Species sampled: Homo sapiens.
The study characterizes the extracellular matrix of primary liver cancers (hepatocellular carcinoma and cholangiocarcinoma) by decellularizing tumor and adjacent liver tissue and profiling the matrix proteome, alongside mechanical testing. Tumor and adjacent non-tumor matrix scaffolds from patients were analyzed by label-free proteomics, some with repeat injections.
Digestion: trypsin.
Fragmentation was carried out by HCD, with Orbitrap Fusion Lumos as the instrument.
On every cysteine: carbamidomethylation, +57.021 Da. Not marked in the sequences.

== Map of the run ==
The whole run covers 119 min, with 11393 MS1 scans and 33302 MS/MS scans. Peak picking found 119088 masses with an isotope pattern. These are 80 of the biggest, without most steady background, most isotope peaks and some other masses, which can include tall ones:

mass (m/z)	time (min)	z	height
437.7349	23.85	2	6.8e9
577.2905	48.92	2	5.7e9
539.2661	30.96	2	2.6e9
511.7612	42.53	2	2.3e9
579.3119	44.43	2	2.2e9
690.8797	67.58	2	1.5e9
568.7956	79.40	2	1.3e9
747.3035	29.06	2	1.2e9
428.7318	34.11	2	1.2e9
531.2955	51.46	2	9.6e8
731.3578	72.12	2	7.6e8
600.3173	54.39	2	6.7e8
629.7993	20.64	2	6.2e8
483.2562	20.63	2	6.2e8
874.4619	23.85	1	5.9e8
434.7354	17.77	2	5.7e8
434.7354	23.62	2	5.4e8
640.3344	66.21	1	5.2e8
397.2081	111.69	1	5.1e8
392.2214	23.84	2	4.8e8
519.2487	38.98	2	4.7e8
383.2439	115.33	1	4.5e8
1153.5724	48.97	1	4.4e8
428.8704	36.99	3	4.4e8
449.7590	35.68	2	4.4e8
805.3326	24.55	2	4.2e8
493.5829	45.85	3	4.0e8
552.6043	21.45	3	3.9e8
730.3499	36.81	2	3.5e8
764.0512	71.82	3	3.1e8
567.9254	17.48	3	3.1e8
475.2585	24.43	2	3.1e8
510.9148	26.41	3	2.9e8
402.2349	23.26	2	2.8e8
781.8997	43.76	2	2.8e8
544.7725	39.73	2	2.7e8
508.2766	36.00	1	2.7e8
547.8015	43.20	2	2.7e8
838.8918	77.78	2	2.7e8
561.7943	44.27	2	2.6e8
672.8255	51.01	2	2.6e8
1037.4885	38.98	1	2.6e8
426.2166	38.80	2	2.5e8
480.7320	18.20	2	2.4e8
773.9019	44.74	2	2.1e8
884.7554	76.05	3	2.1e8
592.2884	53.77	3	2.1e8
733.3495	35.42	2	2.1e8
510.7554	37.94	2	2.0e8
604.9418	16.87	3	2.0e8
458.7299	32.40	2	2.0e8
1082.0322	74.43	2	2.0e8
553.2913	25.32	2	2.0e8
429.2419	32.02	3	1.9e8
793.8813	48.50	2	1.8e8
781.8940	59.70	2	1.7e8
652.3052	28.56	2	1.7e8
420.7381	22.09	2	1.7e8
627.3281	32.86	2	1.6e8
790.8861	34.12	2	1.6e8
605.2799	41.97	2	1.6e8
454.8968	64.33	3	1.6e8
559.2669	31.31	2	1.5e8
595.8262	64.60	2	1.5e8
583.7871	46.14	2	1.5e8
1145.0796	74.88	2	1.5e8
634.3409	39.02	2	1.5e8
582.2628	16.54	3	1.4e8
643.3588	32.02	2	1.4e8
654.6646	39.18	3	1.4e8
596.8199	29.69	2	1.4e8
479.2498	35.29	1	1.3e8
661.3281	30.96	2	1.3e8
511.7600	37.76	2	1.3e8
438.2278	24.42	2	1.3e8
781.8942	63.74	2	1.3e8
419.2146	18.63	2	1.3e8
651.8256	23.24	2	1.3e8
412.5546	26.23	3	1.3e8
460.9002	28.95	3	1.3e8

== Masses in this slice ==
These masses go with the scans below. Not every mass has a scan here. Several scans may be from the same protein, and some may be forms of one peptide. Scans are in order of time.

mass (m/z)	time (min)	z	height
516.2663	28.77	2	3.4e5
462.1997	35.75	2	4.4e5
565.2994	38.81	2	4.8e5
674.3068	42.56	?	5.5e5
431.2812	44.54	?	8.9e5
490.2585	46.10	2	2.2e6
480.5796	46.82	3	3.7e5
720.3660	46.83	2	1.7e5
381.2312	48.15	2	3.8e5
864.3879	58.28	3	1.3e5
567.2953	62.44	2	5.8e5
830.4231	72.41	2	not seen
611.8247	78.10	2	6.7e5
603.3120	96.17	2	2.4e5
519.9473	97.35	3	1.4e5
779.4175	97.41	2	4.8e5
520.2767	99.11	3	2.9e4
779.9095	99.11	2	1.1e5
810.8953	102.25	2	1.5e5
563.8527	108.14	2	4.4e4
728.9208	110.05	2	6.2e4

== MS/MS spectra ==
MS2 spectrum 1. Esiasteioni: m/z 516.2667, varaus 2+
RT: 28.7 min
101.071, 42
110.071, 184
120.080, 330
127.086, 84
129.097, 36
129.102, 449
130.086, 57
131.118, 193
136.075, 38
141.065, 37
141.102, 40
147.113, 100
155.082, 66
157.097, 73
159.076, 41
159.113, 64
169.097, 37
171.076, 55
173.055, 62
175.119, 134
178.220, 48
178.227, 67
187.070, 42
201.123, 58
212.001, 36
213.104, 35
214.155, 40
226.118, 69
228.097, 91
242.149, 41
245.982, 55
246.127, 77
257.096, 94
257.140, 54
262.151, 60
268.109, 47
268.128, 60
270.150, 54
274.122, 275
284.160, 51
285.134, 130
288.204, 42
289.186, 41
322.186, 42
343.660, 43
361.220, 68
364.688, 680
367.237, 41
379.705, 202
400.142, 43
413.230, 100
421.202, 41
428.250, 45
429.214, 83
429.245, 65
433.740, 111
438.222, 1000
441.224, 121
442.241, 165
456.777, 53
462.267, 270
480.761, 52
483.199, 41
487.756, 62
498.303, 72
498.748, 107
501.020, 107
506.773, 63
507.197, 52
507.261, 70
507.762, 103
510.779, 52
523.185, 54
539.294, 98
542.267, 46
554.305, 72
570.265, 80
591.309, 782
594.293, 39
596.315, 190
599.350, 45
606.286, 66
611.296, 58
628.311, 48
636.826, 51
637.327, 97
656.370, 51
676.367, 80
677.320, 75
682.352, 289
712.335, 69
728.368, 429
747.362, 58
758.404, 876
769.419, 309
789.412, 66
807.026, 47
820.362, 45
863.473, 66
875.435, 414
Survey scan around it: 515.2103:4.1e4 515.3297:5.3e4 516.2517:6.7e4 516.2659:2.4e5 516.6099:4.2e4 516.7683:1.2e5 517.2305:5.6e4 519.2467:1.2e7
Best candidate: GVFHQ(deam)TVSR (prob. 99%)
Source protein: Collagen alpha-1(VI) chain (COL6A1, P12109)
Peaks accounted for:
y1	175.119
y2	262.151
y3	361.220
y4	462.267
y5	591.309
y6	728.368
y6^2	364.688
y7	875.435
y7^2	438.222
y8^2	487.756
b2	157.097
b4	441.224
b5	570.265
b8^2	429.214
a2	129.102
a4	413.230
parent-H2O^2	507.261
int(TV)	201.123
int(FH-CO)	257.140
int(FH)	285.134
H immonium	110.071
F immonium	120.080

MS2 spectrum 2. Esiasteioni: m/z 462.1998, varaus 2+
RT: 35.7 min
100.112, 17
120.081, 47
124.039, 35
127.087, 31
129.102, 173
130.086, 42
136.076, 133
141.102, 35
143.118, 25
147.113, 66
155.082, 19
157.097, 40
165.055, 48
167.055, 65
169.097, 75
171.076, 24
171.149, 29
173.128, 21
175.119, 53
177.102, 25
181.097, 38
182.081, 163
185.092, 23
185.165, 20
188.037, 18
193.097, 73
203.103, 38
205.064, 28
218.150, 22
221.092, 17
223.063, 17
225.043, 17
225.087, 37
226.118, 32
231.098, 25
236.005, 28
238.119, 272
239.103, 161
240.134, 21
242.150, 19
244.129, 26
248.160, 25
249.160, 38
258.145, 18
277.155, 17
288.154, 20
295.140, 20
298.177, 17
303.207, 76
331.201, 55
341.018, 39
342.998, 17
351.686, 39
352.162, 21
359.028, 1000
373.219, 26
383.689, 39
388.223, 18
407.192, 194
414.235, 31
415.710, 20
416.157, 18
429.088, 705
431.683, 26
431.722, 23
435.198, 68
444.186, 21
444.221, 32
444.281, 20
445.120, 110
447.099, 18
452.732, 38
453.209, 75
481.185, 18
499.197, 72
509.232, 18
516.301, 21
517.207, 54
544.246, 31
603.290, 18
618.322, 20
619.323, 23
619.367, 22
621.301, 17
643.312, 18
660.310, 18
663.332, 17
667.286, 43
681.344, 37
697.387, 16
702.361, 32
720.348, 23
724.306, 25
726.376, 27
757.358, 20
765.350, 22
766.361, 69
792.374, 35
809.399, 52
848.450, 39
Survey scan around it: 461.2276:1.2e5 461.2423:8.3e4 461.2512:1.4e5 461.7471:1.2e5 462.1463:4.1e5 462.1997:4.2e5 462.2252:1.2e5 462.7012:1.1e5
Best candidate: GM(ox)GPGTPAGY (prob. 55%); else GMGP(ox)GTPAGY (prob. 45%)
Source protein: Splicing factor, proline- and glutamine-rich (SFPQ, P23246)
Peaks accounted for under the best match:
y1	182.081
y2	239.103
y4	407.192
b2	205.064
b5	416.157
b6	517.207
y2-H2O	221.092
b4-CH4SO	295.140
b5-CH4SO	352.162
b6-CH4SO	453.209
b6-H2O	499.197
b8-CH4SO	621.301
b8-H2O	667.286
b9-H2O	724.306
Y immonium	136.076

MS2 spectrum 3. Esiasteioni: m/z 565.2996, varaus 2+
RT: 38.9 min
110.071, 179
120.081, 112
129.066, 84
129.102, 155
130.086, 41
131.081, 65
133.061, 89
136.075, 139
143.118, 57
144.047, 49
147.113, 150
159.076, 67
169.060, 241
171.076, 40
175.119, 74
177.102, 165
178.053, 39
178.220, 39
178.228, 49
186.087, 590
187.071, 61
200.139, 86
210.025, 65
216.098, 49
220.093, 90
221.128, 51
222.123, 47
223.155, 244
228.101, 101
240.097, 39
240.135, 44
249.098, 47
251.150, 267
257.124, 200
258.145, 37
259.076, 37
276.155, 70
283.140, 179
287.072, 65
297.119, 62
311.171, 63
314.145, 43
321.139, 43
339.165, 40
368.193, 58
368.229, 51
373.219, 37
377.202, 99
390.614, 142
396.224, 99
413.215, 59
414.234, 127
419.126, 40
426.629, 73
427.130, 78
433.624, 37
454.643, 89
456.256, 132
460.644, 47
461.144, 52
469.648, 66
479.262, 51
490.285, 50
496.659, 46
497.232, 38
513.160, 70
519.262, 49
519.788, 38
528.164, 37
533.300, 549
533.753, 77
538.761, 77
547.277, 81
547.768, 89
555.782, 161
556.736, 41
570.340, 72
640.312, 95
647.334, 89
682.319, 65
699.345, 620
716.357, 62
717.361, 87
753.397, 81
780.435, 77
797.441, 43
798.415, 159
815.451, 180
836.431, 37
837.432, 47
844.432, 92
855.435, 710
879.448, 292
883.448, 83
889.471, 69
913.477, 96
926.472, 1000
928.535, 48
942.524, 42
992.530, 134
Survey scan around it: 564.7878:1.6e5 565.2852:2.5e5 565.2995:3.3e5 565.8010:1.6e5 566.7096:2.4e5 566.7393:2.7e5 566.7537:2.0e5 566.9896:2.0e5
Best candidate: HIEM(ox)ILTEK (prob. 99%)
Source protein: Large ribosomal subunit protein uL22 (RPL17, P18621)
Peaks accounted for:
y1	147.113
y2	276.155
y3	377.202
y4	490.285
y7	879.448
y8	992.530
b2	251.150
b5	640.312
b6	753.397
y1-H2O	129.102
y1-NH3	130.086
y2-H2O	258.145
y7-CH4SO	815.451
y8-CH4SO	928.535
b6-H2O^2	368.193
b7-H2O	836.431
a2	223.155
parent-CH4SO^2	533.300
H immonium	110.071

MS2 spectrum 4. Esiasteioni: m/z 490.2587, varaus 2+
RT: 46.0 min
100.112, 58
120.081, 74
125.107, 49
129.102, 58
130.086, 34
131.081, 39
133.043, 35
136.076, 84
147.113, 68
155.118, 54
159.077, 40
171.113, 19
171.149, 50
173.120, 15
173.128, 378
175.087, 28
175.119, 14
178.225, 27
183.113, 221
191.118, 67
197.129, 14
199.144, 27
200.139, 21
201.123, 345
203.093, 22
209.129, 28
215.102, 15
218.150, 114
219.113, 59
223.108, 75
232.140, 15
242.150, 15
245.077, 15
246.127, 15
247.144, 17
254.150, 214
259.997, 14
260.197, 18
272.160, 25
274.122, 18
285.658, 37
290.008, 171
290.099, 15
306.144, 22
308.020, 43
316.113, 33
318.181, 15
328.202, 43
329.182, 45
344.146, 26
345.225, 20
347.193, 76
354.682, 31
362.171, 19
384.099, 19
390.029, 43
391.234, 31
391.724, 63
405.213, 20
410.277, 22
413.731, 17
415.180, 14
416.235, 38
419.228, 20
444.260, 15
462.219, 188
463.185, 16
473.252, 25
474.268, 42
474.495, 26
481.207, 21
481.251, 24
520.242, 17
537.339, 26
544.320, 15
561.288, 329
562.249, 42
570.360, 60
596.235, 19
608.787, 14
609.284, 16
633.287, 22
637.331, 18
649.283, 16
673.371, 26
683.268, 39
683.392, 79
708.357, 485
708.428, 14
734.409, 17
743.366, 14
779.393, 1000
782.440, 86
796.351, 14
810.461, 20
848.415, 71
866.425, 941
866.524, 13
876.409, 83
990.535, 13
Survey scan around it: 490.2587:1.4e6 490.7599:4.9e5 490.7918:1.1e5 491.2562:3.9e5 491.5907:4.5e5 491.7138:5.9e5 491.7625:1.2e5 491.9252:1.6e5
Best candidate: LSAFVDEAK (prob. 99%)
Source protein: APOBEC1 complementation factor (A1CF, Q9NQ94)
Peaks accounted for:
y1	147.113
y2	218.150
y3	347.193
y4	462.219
y5	561.288
y6	708.357
y6^2	354.682
y7	779.393
y8	866.425
b2	201.123
b3	272.160
b4	419.228
y1-H2O	129.102
y1-NH3	130.086
y2-H2O	200.139
y3-H2O	329.182
y8-H2O	848.415
b2-H2O	183.113
b3-H2O	254.150
a2	173.128
a4	391.234
parent-H2O^2	481.251
int(SA-CO)	131.081
int(SA)	159.077
int(AF-CO)	191.118
int(VD)	215.102
int(AF)	219.113
int(DE)	245.077
int(FV)	247.144
int(SAF)	306.144
int(DEA)	316.113
int(AFV)	318.181
int(VDE)	344.146
int(FVD)	362.171
int(SAFV)	405.213
int(VDEA)	415.180
F immonium	120.081

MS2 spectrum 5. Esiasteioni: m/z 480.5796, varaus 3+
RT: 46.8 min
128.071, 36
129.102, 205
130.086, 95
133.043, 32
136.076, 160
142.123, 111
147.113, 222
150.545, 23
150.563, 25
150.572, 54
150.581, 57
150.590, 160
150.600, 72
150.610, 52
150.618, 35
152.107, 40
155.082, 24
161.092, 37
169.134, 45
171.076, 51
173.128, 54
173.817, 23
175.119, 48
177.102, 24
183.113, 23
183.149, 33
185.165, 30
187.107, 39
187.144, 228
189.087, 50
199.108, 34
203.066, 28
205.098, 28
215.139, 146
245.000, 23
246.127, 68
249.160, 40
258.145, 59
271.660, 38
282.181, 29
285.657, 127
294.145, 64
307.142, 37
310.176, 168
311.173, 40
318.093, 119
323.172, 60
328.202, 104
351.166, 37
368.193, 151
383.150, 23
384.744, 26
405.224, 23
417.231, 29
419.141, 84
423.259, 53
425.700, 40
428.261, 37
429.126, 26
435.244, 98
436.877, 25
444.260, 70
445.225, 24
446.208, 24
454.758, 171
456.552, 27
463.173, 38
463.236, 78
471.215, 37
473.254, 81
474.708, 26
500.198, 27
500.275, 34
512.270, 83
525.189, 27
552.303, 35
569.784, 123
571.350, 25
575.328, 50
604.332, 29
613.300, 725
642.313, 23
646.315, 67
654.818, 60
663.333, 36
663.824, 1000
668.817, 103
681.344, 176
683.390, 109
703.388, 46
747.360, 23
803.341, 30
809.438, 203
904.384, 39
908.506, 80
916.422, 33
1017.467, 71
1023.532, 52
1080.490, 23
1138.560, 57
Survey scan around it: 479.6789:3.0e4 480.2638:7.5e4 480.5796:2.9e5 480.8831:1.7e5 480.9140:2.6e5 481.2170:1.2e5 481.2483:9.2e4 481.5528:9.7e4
Best candidate: LTSDDVKEQ(deam)IYK (prob. 99%)
Source protein: Small ribosomal subunit protein uS15 (RPS13, P62277)
Peaks accounted for:
y1	147.113
y2	310.176
y3	423.259
y4	552.303
y5	681.344
y6	809.438
y6^2	405.224
y7	908.506
y7^2	454.758
y8	1023.532
y8^2	512.270
y9	1138.560
y9^2	569.784
y10^2	613.300
y11^2	663.824
b2	215.139
b9	1017.467
y1-H2O	129.102
y1-NH3	130.086
y5-H2O	663.333
y11-H2O^2	654.818
a2	187.144
int(TS-CO)	161.092
int(TS-H2O)	171.076
int(TS)	189.087
int(SD)	203.066
int(KE)	258.145
int(SDD)	318.093
int(TSDD)	419.141
Y immonium	136.076

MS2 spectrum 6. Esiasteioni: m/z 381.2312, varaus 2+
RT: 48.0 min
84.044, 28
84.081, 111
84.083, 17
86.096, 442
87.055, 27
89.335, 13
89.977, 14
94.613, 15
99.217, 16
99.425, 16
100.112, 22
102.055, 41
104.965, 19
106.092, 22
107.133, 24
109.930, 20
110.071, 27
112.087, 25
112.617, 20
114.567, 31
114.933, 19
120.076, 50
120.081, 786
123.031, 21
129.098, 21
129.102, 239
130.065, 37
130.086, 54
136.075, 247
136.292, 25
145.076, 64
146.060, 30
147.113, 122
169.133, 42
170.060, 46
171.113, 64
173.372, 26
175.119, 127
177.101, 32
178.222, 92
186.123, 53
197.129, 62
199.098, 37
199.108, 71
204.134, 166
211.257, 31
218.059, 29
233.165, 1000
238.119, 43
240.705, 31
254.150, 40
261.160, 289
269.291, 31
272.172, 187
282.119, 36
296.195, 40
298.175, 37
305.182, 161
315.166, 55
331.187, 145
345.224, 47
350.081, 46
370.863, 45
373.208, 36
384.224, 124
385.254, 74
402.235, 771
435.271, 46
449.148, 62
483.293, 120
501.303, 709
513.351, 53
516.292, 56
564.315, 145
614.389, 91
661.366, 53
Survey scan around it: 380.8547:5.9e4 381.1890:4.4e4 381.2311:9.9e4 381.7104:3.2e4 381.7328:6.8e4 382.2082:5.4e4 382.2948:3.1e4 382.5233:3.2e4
Best candidate: FIVPTGK (prob. 99%)
Source protein: Far upstream element-binding protein 1 (FUBP1, Q96AE4)
Peaks accounted for:
y1	147.113
y2	204.134
y3	305.182
y4	402.235
y5	501.303
y6	614.389
b2	261.160
y1-H2O	129.102
y1-NH3	130.086
y2-H2O	186.123
y4-H2O	384.224
y5-H2O	483.293
a2	233.165
int(VP-CO)	169.133
int(PT-CO)	171.113
int(VP)	197.129
int(PT)	199.108
int(VPT)	298.175
K-NH3 immonium	84.081
L/I immonium	86.096
F immonium	120.081

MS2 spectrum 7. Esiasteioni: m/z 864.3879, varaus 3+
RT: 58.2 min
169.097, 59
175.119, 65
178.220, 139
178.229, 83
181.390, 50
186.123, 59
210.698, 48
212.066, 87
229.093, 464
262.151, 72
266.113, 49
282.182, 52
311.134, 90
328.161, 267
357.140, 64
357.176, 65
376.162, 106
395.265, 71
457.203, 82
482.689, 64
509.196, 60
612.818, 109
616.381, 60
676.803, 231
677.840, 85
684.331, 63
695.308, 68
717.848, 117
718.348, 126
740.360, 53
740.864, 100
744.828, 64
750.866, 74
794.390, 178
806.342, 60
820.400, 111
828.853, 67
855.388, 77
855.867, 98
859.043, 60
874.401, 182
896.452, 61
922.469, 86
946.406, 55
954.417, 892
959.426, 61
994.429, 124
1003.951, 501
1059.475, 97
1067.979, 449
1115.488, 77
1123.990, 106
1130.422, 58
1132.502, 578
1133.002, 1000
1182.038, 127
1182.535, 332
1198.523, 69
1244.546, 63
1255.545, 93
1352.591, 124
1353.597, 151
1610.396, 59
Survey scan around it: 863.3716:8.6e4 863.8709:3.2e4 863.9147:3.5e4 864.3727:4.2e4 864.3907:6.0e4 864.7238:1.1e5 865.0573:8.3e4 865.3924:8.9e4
Best candidate: NNVEQVCCSFECQPARGPP(ox)GLR (prob. 65%); else other (prob. 35%)
Source protein: Collagen alpha-1(VI) chain (COL6A1, P12109), if the peptide is right
Peaks accounted for:
y1	175.119
y11^2	612.818
y13^2	750.866
y14^2	794.390
y15^2	874.401
y16^2	954.417
y17^2	1003.951
y18^2	1067.979
y19^2	1132.502
y20^2	1182.038
b2	229.093
b3	328.161
b4	457.203
b6	684.331
y18-NH3^2	1059.475
b2-NH3	212.066
b3-NH3	311.134
int(PA)	169.097
int(VEQ)	357.176
y19^2+i	1133.002
y20^2+i	1182.535

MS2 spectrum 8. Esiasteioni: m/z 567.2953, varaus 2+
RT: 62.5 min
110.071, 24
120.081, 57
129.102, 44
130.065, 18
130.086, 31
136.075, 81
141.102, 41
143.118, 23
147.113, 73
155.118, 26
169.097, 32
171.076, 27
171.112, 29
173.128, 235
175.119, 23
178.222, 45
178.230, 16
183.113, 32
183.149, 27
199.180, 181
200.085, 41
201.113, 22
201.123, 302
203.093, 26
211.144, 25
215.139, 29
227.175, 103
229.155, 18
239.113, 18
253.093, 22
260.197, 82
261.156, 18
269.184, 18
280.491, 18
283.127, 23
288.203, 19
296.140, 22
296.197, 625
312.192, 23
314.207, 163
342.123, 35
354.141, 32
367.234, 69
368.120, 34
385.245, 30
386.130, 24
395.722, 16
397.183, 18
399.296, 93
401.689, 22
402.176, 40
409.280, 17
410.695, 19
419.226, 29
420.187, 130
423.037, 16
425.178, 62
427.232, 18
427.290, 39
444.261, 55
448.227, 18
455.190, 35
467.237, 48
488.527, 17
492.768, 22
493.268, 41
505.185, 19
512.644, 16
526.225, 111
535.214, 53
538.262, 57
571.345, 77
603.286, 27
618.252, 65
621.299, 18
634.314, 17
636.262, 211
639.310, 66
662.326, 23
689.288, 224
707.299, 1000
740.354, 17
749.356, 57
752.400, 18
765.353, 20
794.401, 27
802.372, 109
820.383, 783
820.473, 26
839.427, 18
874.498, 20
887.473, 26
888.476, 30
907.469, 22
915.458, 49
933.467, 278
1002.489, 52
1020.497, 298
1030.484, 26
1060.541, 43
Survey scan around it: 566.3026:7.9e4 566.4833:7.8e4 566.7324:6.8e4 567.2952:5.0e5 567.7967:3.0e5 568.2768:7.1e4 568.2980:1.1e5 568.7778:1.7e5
Best candidate: LSIIATDHTY (prob. 99%)
Source protein: Collagen alpha-1(VI) chain (COL6A1, P12109)
Peaks accounted for:
y2	283.127
y3	420.187
y4	535.214
y5	636.262
y6	707.299
y7	820.383
y7^2	410.695
y8	933.467
y8^2	467.237
y9	1020.497
b2	201.123
b3	314.207
b4	427.290
y3-H2O	402.176
y5-H2O	618.252
y6-H2O	689.288
y7-H2O	802.372
y7-H2O^2	401.689
y8-H2O	915.458
y9-H2O	1002.489
b2-H2O	183.113
b3-H2O	296.197
b4-H2O	409.280
a2	173.128
a4	399.296
int(II-CO)	199.180
int(II)	227.175
int(HT)	239.113
int(DH)	253.093
int(TDH)	354.141
int(SIIA)	385.245
int(ATDH)	425.178
int(TDHT)	455.190
H immonium	110.071
Y immonium	136.075

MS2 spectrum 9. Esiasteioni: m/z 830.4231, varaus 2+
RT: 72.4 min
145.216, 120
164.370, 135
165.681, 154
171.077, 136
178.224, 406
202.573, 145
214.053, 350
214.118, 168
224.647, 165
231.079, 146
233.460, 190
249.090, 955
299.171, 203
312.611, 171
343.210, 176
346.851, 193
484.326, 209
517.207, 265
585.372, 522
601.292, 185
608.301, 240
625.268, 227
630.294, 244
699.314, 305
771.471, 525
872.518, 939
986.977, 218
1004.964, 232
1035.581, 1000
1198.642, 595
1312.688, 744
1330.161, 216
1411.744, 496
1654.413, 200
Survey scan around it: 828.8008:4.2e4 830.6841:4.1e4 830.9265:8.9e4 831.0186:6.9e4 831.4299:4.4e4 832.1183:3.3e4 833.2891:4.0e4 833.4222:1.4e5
Best candidate: TM(ox)VNYYTSVTPVLR (prob. 99%)
Source protein: Polypyrimidine tract-binding protein 1 (PTBP1, P26599)
Peaks accounted for:
y4	484.326
y5	585.372
y7	771.471
y8	872.518
y9	1035.581
y10	1198.642
y11	1312.688
y12	1411.744
b2	249.090
b5	625.268
b2-H2O	231.079
int(VN)	214.118

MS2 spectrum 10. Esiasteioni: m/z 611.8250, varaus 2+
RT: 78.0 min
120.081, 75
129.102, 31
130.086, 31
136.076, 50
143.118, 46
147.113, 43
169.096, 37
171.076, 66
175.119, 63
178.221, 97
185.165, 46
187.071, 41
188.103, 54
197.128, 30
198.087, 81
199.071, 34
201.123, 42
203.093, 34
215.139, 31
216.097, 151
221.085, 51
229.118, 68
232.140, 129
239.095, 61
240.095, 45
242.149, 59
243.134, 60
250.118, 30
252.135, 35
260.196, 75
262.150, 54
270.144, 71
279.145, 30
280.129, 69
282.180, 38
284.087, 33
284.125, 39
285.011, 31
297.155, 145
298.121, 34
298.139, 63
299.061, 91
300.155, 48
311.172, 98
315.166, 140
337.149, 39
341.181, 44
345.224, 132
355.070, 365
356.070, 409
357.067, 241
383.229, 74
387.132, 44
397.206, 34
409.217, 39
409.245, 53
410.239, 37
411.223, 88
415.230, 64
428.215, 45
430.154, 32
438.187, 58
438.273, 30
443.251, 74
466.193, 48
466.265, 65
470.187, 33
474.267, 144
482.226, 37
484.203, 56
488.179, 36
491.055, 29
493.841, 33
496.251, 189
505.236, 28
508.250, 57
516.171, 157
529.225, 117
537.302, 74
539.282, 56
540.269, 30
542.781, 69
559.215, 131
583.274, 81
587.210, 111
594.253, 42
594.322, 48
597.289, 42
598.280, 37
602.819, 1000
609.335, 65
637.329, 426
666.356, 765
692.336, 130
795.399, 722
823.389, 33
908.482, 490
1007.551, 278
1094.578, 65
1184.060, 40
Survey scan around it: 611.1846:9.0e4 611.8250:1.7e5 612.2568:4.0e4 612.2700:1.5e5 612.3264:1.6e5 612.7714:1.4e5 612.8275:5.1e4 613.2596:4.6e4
Best candidate: QSVLEGLSFSR (prob. 99%)
Source protein: Constitutive coactivator of PPAR-gamma-like protein 1 (FAM120A, Q9NZB2)
Peaks accounted for:
y1	175.119
y2	262.150
y3	409.217
y4	496.251
y5	609.335
y6	666.356
y7	795.399
y8	908.482
y9	1007.551
y10	1094.578
b2	216.097
b3	315.166
b2-H2O	198.087
b2-NH3	199.071
b3-H2O	297.155
b3-NH3	298.139
b4-H2O	410.239
b4-NH3	411.223
b5-H2O	539.282
b5-NH3	540.269
b6-NH3	597.289
a2	188.103
parent-H2O^2	602.819
int(EG)	187.071
int(LS)	201.123
int(LE-CO)	215.139
int(LE)	243.134
int(LEG)	300.155
F immonium	120.081

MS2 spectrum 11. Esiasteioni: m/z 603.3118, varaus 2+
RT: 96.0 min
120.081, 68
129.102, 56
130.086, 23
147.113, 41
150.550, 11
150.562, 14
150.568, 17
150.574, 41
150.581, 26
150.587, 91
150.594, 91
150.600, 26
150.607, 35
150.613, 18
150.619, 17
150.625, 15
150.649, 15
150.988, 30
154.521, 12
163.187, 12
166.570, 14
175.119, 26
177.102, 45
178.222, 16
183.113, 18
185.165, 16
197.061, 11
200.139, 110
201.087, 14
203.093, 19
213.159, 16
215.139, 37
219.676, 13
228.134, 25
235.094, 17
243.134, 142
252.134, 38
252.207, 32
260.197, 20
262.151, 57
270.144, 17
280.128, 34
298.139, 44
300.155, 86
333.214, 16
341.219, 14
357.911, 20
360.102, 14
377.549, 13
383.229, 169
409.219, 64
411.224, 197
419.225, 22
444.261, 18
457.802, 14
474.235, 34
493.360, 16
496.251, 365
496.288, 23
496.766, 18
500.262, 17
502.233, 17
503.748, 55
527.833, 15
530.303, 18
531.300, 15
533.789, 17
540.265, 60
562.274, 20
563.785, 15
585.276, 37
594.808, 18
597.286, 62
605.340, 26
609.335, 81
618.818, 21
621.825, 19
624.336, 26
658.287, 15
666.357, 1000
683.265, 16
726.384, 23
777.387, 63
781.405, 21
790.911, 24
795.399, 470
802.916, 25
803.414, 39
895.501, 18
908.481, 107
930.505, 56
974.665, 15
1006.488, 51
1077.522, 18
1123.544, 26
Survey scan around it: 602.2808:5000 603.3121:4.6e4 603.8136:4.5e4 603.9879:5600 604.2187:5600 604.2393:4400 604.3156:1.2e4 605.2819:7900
Compared with scan 10, this peptide measures about 17.03 Da lighter. Shared peaks include scan 10's y1, y2, y3, y4, y5, y6, y7 and y8. Moved by the same mass: that scan's b3 to 298.139.
Best candidate: (pyro)-QSVLEGLSFSR (prob. 99%)
Source protein: Constitutive coactivator of PPAR-gamma-like protein 1 (FAM120A, Q9NZB2)
Peaks accounted for:
y1	175.119
y2	262.151
y3	409.219
y4	496.251
y5	609.335
y6	666.357
y7	795.399
y8	908.481
b3	298.139
b4	411.224
b5	540.265
b6	597.286
y7-H2O	777.387
b3-H2O	280.128
a3	270.144
a4	383.229
int(VL-CO)	185.165
int(VL)	213.159
int(LE-CO)	215.139
int(LE)	243.134
int(LEG)	300.155
F immonium	120.081

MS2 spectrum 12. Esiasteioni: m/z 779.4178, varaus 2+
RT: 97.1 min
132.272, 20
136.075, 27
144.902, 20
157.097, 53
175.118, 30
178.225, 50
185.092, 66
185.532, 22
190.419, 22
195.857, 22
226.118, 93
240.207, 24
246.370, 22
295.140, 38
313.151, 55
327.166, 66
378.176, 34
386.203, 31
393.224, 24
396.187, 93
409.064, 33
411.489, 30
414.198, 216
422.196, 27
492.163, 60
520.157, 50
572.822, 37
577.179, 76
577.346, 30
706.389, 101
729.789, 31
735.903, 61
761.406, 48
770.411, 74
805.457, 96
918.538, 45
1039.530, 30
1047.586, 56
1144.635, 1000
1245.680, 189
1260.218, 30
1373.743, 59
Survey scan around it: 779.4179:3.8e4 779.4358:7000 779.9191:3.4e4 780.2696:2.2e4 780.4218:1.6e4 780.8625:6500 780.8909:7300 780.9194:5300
Best candidate: SPQTPELVEALAFR (prob. 99%)
Source protein: Constitutive coactivator of PPAR-gamma-like protein 1 (FAM120A, Q9NZB2)
Peaks accounted for:
y1	175.118
y3	393.224
y5	577.346
y6	706.389
y7	805.457
y8	918.538
y9	1047.586
y10	1144.635
y10^2	572.822
y11	1245.680
y12	1373.743
y13^2	735.903
b2	185.092
b3	313.151
b4	414.198
b3-H2O	295.140
b4-H2O	396.187
a2	157.097
a4	386.203
parent-H2O^2	770.411
int(PQ)	226.118
int(PQT)	327.166

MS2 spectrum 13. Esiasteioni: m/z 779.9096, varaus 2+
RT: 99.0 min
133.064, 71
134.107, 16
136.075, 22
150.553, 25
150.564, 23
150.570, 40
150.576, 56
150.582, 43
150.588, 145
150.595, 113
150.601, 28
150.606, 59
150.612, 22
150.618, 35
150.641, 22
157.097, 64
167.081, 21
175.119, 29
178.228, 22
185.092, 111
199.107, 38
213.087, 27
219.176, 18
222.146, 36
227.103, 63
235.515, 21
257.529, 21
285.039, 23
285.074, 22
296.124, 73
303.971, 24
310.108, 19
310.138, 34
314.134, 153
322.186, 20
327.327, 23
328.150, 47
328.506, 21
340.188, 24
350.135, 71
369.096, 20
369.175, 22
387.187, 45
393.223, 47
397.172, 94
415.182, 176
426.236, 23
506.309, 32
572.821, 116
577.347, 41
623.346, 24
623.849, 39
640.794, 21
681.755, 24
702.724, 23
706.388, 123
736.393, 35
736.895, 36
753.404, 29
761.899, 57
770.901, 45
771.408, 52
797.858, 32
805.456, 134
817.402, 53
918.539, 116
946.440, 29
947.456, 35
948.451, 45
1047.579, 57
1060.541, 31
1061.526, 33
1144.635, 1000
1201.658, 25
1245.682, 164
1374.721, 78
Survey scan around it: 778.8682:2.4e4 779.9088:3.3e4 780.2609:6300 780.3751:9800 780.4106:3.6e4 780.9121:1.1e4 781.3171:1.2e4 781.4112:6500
Against scan 12, this peptide measures about 0.98 Da heavier. Recurring here: scan 12's y5, y6, y7, y8, y9, y10, y10^2 and y11. Shifted by that mass, divided by the ion's charge: scan 12's b3 to 314.134, b4 to 415.182, y12 to 1374.721, y13^2 to 736.393.
Best candidate: SPQ(deam)TPELVEALAFR (prob. 99%)
Source protein: Constitutive coactivator of PPAR-gamma-like protein 1 (FAM120A, Q9NZB2)
Peaks accounted for:
y1	175.119
y2	322.186
y3	393.223
y4	506.309
y5	577.347
y6	706.388
y7	805.456
y8	918.539
y9	1047.579
y10	1144.635
y10^2	572.821
y11	1245.682
y11^2	623.346
y12	1374.721
y13^2	736.393
b2	185.092
b3	314.134
b4	415.182
b2-H2O	167.081
b3-H2O	296.124
b4-H2O	397.172
a2	157.097
a4	387.187
parent-H2O^2	770.901
int(TP)	199.107
int(PQ(deam))	227.103
int(PQ(deam)T-H2O)	310.138
int(PQ(deam)T)	328.150
int(PEL)	340.188
y13^2+i	736.895
parent-H2O^2+i	771.408

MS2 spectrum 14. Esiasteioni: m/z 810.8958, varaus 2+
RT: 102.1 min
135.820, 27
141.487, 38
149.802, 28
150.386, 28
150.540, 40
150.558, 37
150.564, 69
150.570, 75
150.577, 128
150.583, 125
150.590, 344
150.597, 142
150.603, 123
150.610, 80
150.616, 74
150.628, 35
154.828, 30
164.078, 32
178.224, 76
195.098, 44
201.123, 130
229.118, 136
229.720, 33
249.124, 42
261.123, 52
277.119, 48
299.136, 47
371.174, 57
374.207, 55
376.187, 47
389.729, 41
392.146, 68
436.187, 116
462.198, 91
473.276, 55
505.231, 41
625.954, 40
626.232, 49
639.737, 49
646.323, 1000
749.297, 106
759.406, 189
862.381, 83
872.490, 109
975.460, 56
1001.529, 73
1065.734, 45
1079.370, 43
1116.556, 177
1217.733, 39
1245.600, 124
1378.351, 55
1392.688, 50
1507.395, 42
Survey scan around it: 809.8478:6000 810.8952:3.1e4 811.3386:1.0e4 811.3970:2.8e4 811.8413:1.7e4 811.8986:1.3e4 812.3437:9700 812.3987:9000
Best candidate: DLFEDELIPLCEK (prob. 99%)
Source protein: APOBEC1 complementation factor (A1CF, Q9NQ94)
Peaks accounted for:
y3	436.187
y5	646.323
y6	759.406
y7	872.490
y8	1001.529
y9	1116.556
y10	1245.600
b2	229.118
b3	376.187
b4	505.231
b6	749.297
b7	862.381
b8	975.460
a2	201.123
int(FE-CO)	249.124
int(FE)	277.119
int(PLC)	371.174
int(FED)	392.146

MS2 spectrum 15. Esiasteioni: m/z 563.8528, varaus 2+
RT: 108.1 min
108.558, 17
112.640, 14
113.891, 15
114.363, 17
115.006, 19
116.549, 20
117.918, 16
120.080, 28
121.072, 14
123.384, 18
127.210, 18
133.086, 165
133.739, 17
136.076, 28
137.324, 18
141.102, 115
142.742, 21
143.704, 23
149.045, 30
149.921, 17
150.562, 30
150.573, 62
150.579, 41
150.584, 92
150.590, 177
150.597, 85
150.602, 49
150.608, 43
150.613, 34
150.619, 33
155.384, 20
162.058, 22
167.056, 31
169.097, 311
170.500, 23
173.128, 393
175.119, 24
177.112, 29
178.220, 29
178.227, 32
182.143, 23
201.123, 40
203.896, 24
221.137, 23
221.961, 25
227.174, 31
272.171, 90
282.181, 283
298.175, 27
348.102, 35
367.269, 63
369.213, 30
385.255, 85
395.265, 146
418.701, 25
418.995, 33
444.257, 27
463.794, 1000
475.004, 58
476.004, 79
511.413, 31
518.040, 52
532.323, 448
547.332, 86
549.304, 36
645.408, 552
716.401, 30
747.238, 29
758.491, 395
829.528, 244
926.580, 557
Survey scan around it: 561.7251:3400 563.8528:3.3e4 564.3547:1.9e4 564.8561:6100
Best candidate: SIPAILFLPR (prob. 99%)
Source protein: C-C motif chemokine 21 (CCL21, O00585)
Peaks accounted for:
y1	175.119
y2	272.171
y3	385.255
y4	532.323
y5	645.408
y6	758.491
y7	829.528
y8	926.580
y8^2	463.794
b2	201.123
b3	298.175
b4	369.213
a2	173.128
int(PA-CO)	141.102
int(PA)	169.097
int(IL)	227.174
int(IPA)	282.181
int(IPAI)	395.265
F immonium	120.080

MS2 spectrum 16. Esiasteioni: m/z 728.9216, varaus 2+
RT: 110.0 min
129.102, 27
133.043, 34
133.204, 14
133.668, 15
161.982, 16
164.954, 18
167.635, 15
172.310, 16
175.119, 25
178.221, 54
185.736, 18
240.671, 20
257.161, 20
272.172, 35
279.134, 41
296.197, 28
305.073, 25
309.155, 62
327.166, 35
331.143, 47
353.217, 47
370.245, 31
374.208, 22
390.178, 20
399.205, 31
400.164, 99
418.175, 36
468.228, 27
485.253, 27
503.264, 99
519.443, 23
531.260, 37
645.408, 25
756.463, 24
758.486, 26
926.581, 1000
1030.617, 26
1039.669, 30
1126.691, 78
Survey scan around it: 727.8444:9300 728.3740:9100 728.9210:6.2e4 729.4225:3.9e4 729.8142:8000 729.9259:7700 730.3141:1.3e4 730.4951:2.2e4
Against scan 15, this peptide measures about 330.14 Da heavier. Shared peaks include that scan's y1, y2, y5, y6 and y8. Moved by the same mass: that scan's b2 to 531.260 (b5 here).
Best candidate: LGCSIPAILFLPR (prob. 99%)
Source protein: C-C motif chemokine 21 (CCL21, O00585)
Peaks accounted for:
y1	175.119
y2	272.172
y5	645.408
y6	758.486
y8	926.581
y9	1039.669
y10	1126.691
b3	331.143
b4	418.175
b5	531.260
b4-H2O	400.164
a4	390.178
a5	503.264
C(cam) immonium	133.043

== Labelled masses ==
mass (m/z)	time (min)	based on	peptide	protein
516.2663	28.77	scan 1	GVFHQ(deam)TVSR	COL6A1
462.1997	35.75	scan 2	GM(ox)GPGTPAGY (site uncertain)	SFPQ
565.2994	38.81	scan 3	HIEM(ox)ILTEK	RPL17
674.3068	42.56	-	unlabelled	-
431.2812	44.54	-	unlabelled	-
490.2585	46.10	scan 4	LSAFVDEAK	A1CF
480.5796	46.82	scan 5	LTSDDVKEQ(deam)IYK	RPS13
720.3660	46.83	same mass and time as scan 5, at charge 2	LTSDDVKEQ(deam)IYK	RPS13
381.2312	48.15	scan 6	FIVPTGK	FUBP1
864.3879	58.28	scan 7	NNVEQVCCSFECQPARGPP(ox)GLR (uncertain)	COL6A1, if the peptide is right
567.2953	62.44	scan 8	LSIIATDHTY	COL6A1
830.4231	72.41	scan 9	TM(ox)VNYYTSVTPVLR	PTBP1
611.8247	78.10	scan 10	QSVLEGLSFSR	FAM120A
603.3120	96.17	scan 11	(pyro)-QSVLEGLSFSR	FAM120A
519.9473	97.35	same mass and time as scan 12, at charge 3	SPQTPELVEALAFR	FAM120A
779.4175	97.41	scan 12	SPQTPELVEALAFR	FAM120A
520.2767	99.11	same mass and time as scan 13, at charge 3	SPQ(deam)TPELVEALAFR	FAM120A
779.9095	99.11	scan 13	SPQ(deam)TPELVEALAFR	FAM120A
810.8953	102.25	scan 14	DLFEDELIPLCEK	A1CF
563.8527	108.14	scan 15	SIPAILFLPR	CCL21
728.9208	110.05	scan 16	LGCSIPAILFLPR	CCL21

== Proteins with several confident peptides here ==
- Scans 1 and 8: 2 peptides of Collagen alpha-1(VI) chain (COL6A1, P12109). These scans cover residues 200-209 and 1015-1023 of its 1028 residues. Scan 7 may belong here too.
- Scans 4 and 14: 2 peptides of APOBEC1 complementation factor (A1CF, Q9NQ94). These scans cover residues 66-78 and 503-511 of its 594 residues.
- Scans 10, 11, 12 and 13: 2 peptides of Constitutive coactivator of PPAR-gamma-like protein 1 (FAM120A, Q9NZB2). These scans cover residues 652-665 and 840-850 of its 1118 residues.
- Scans 15 and 16: 2 peptides of C-C motif chemokine 21 (CCL21, O00585). These scans cover residues 55-67 of its 134 residues.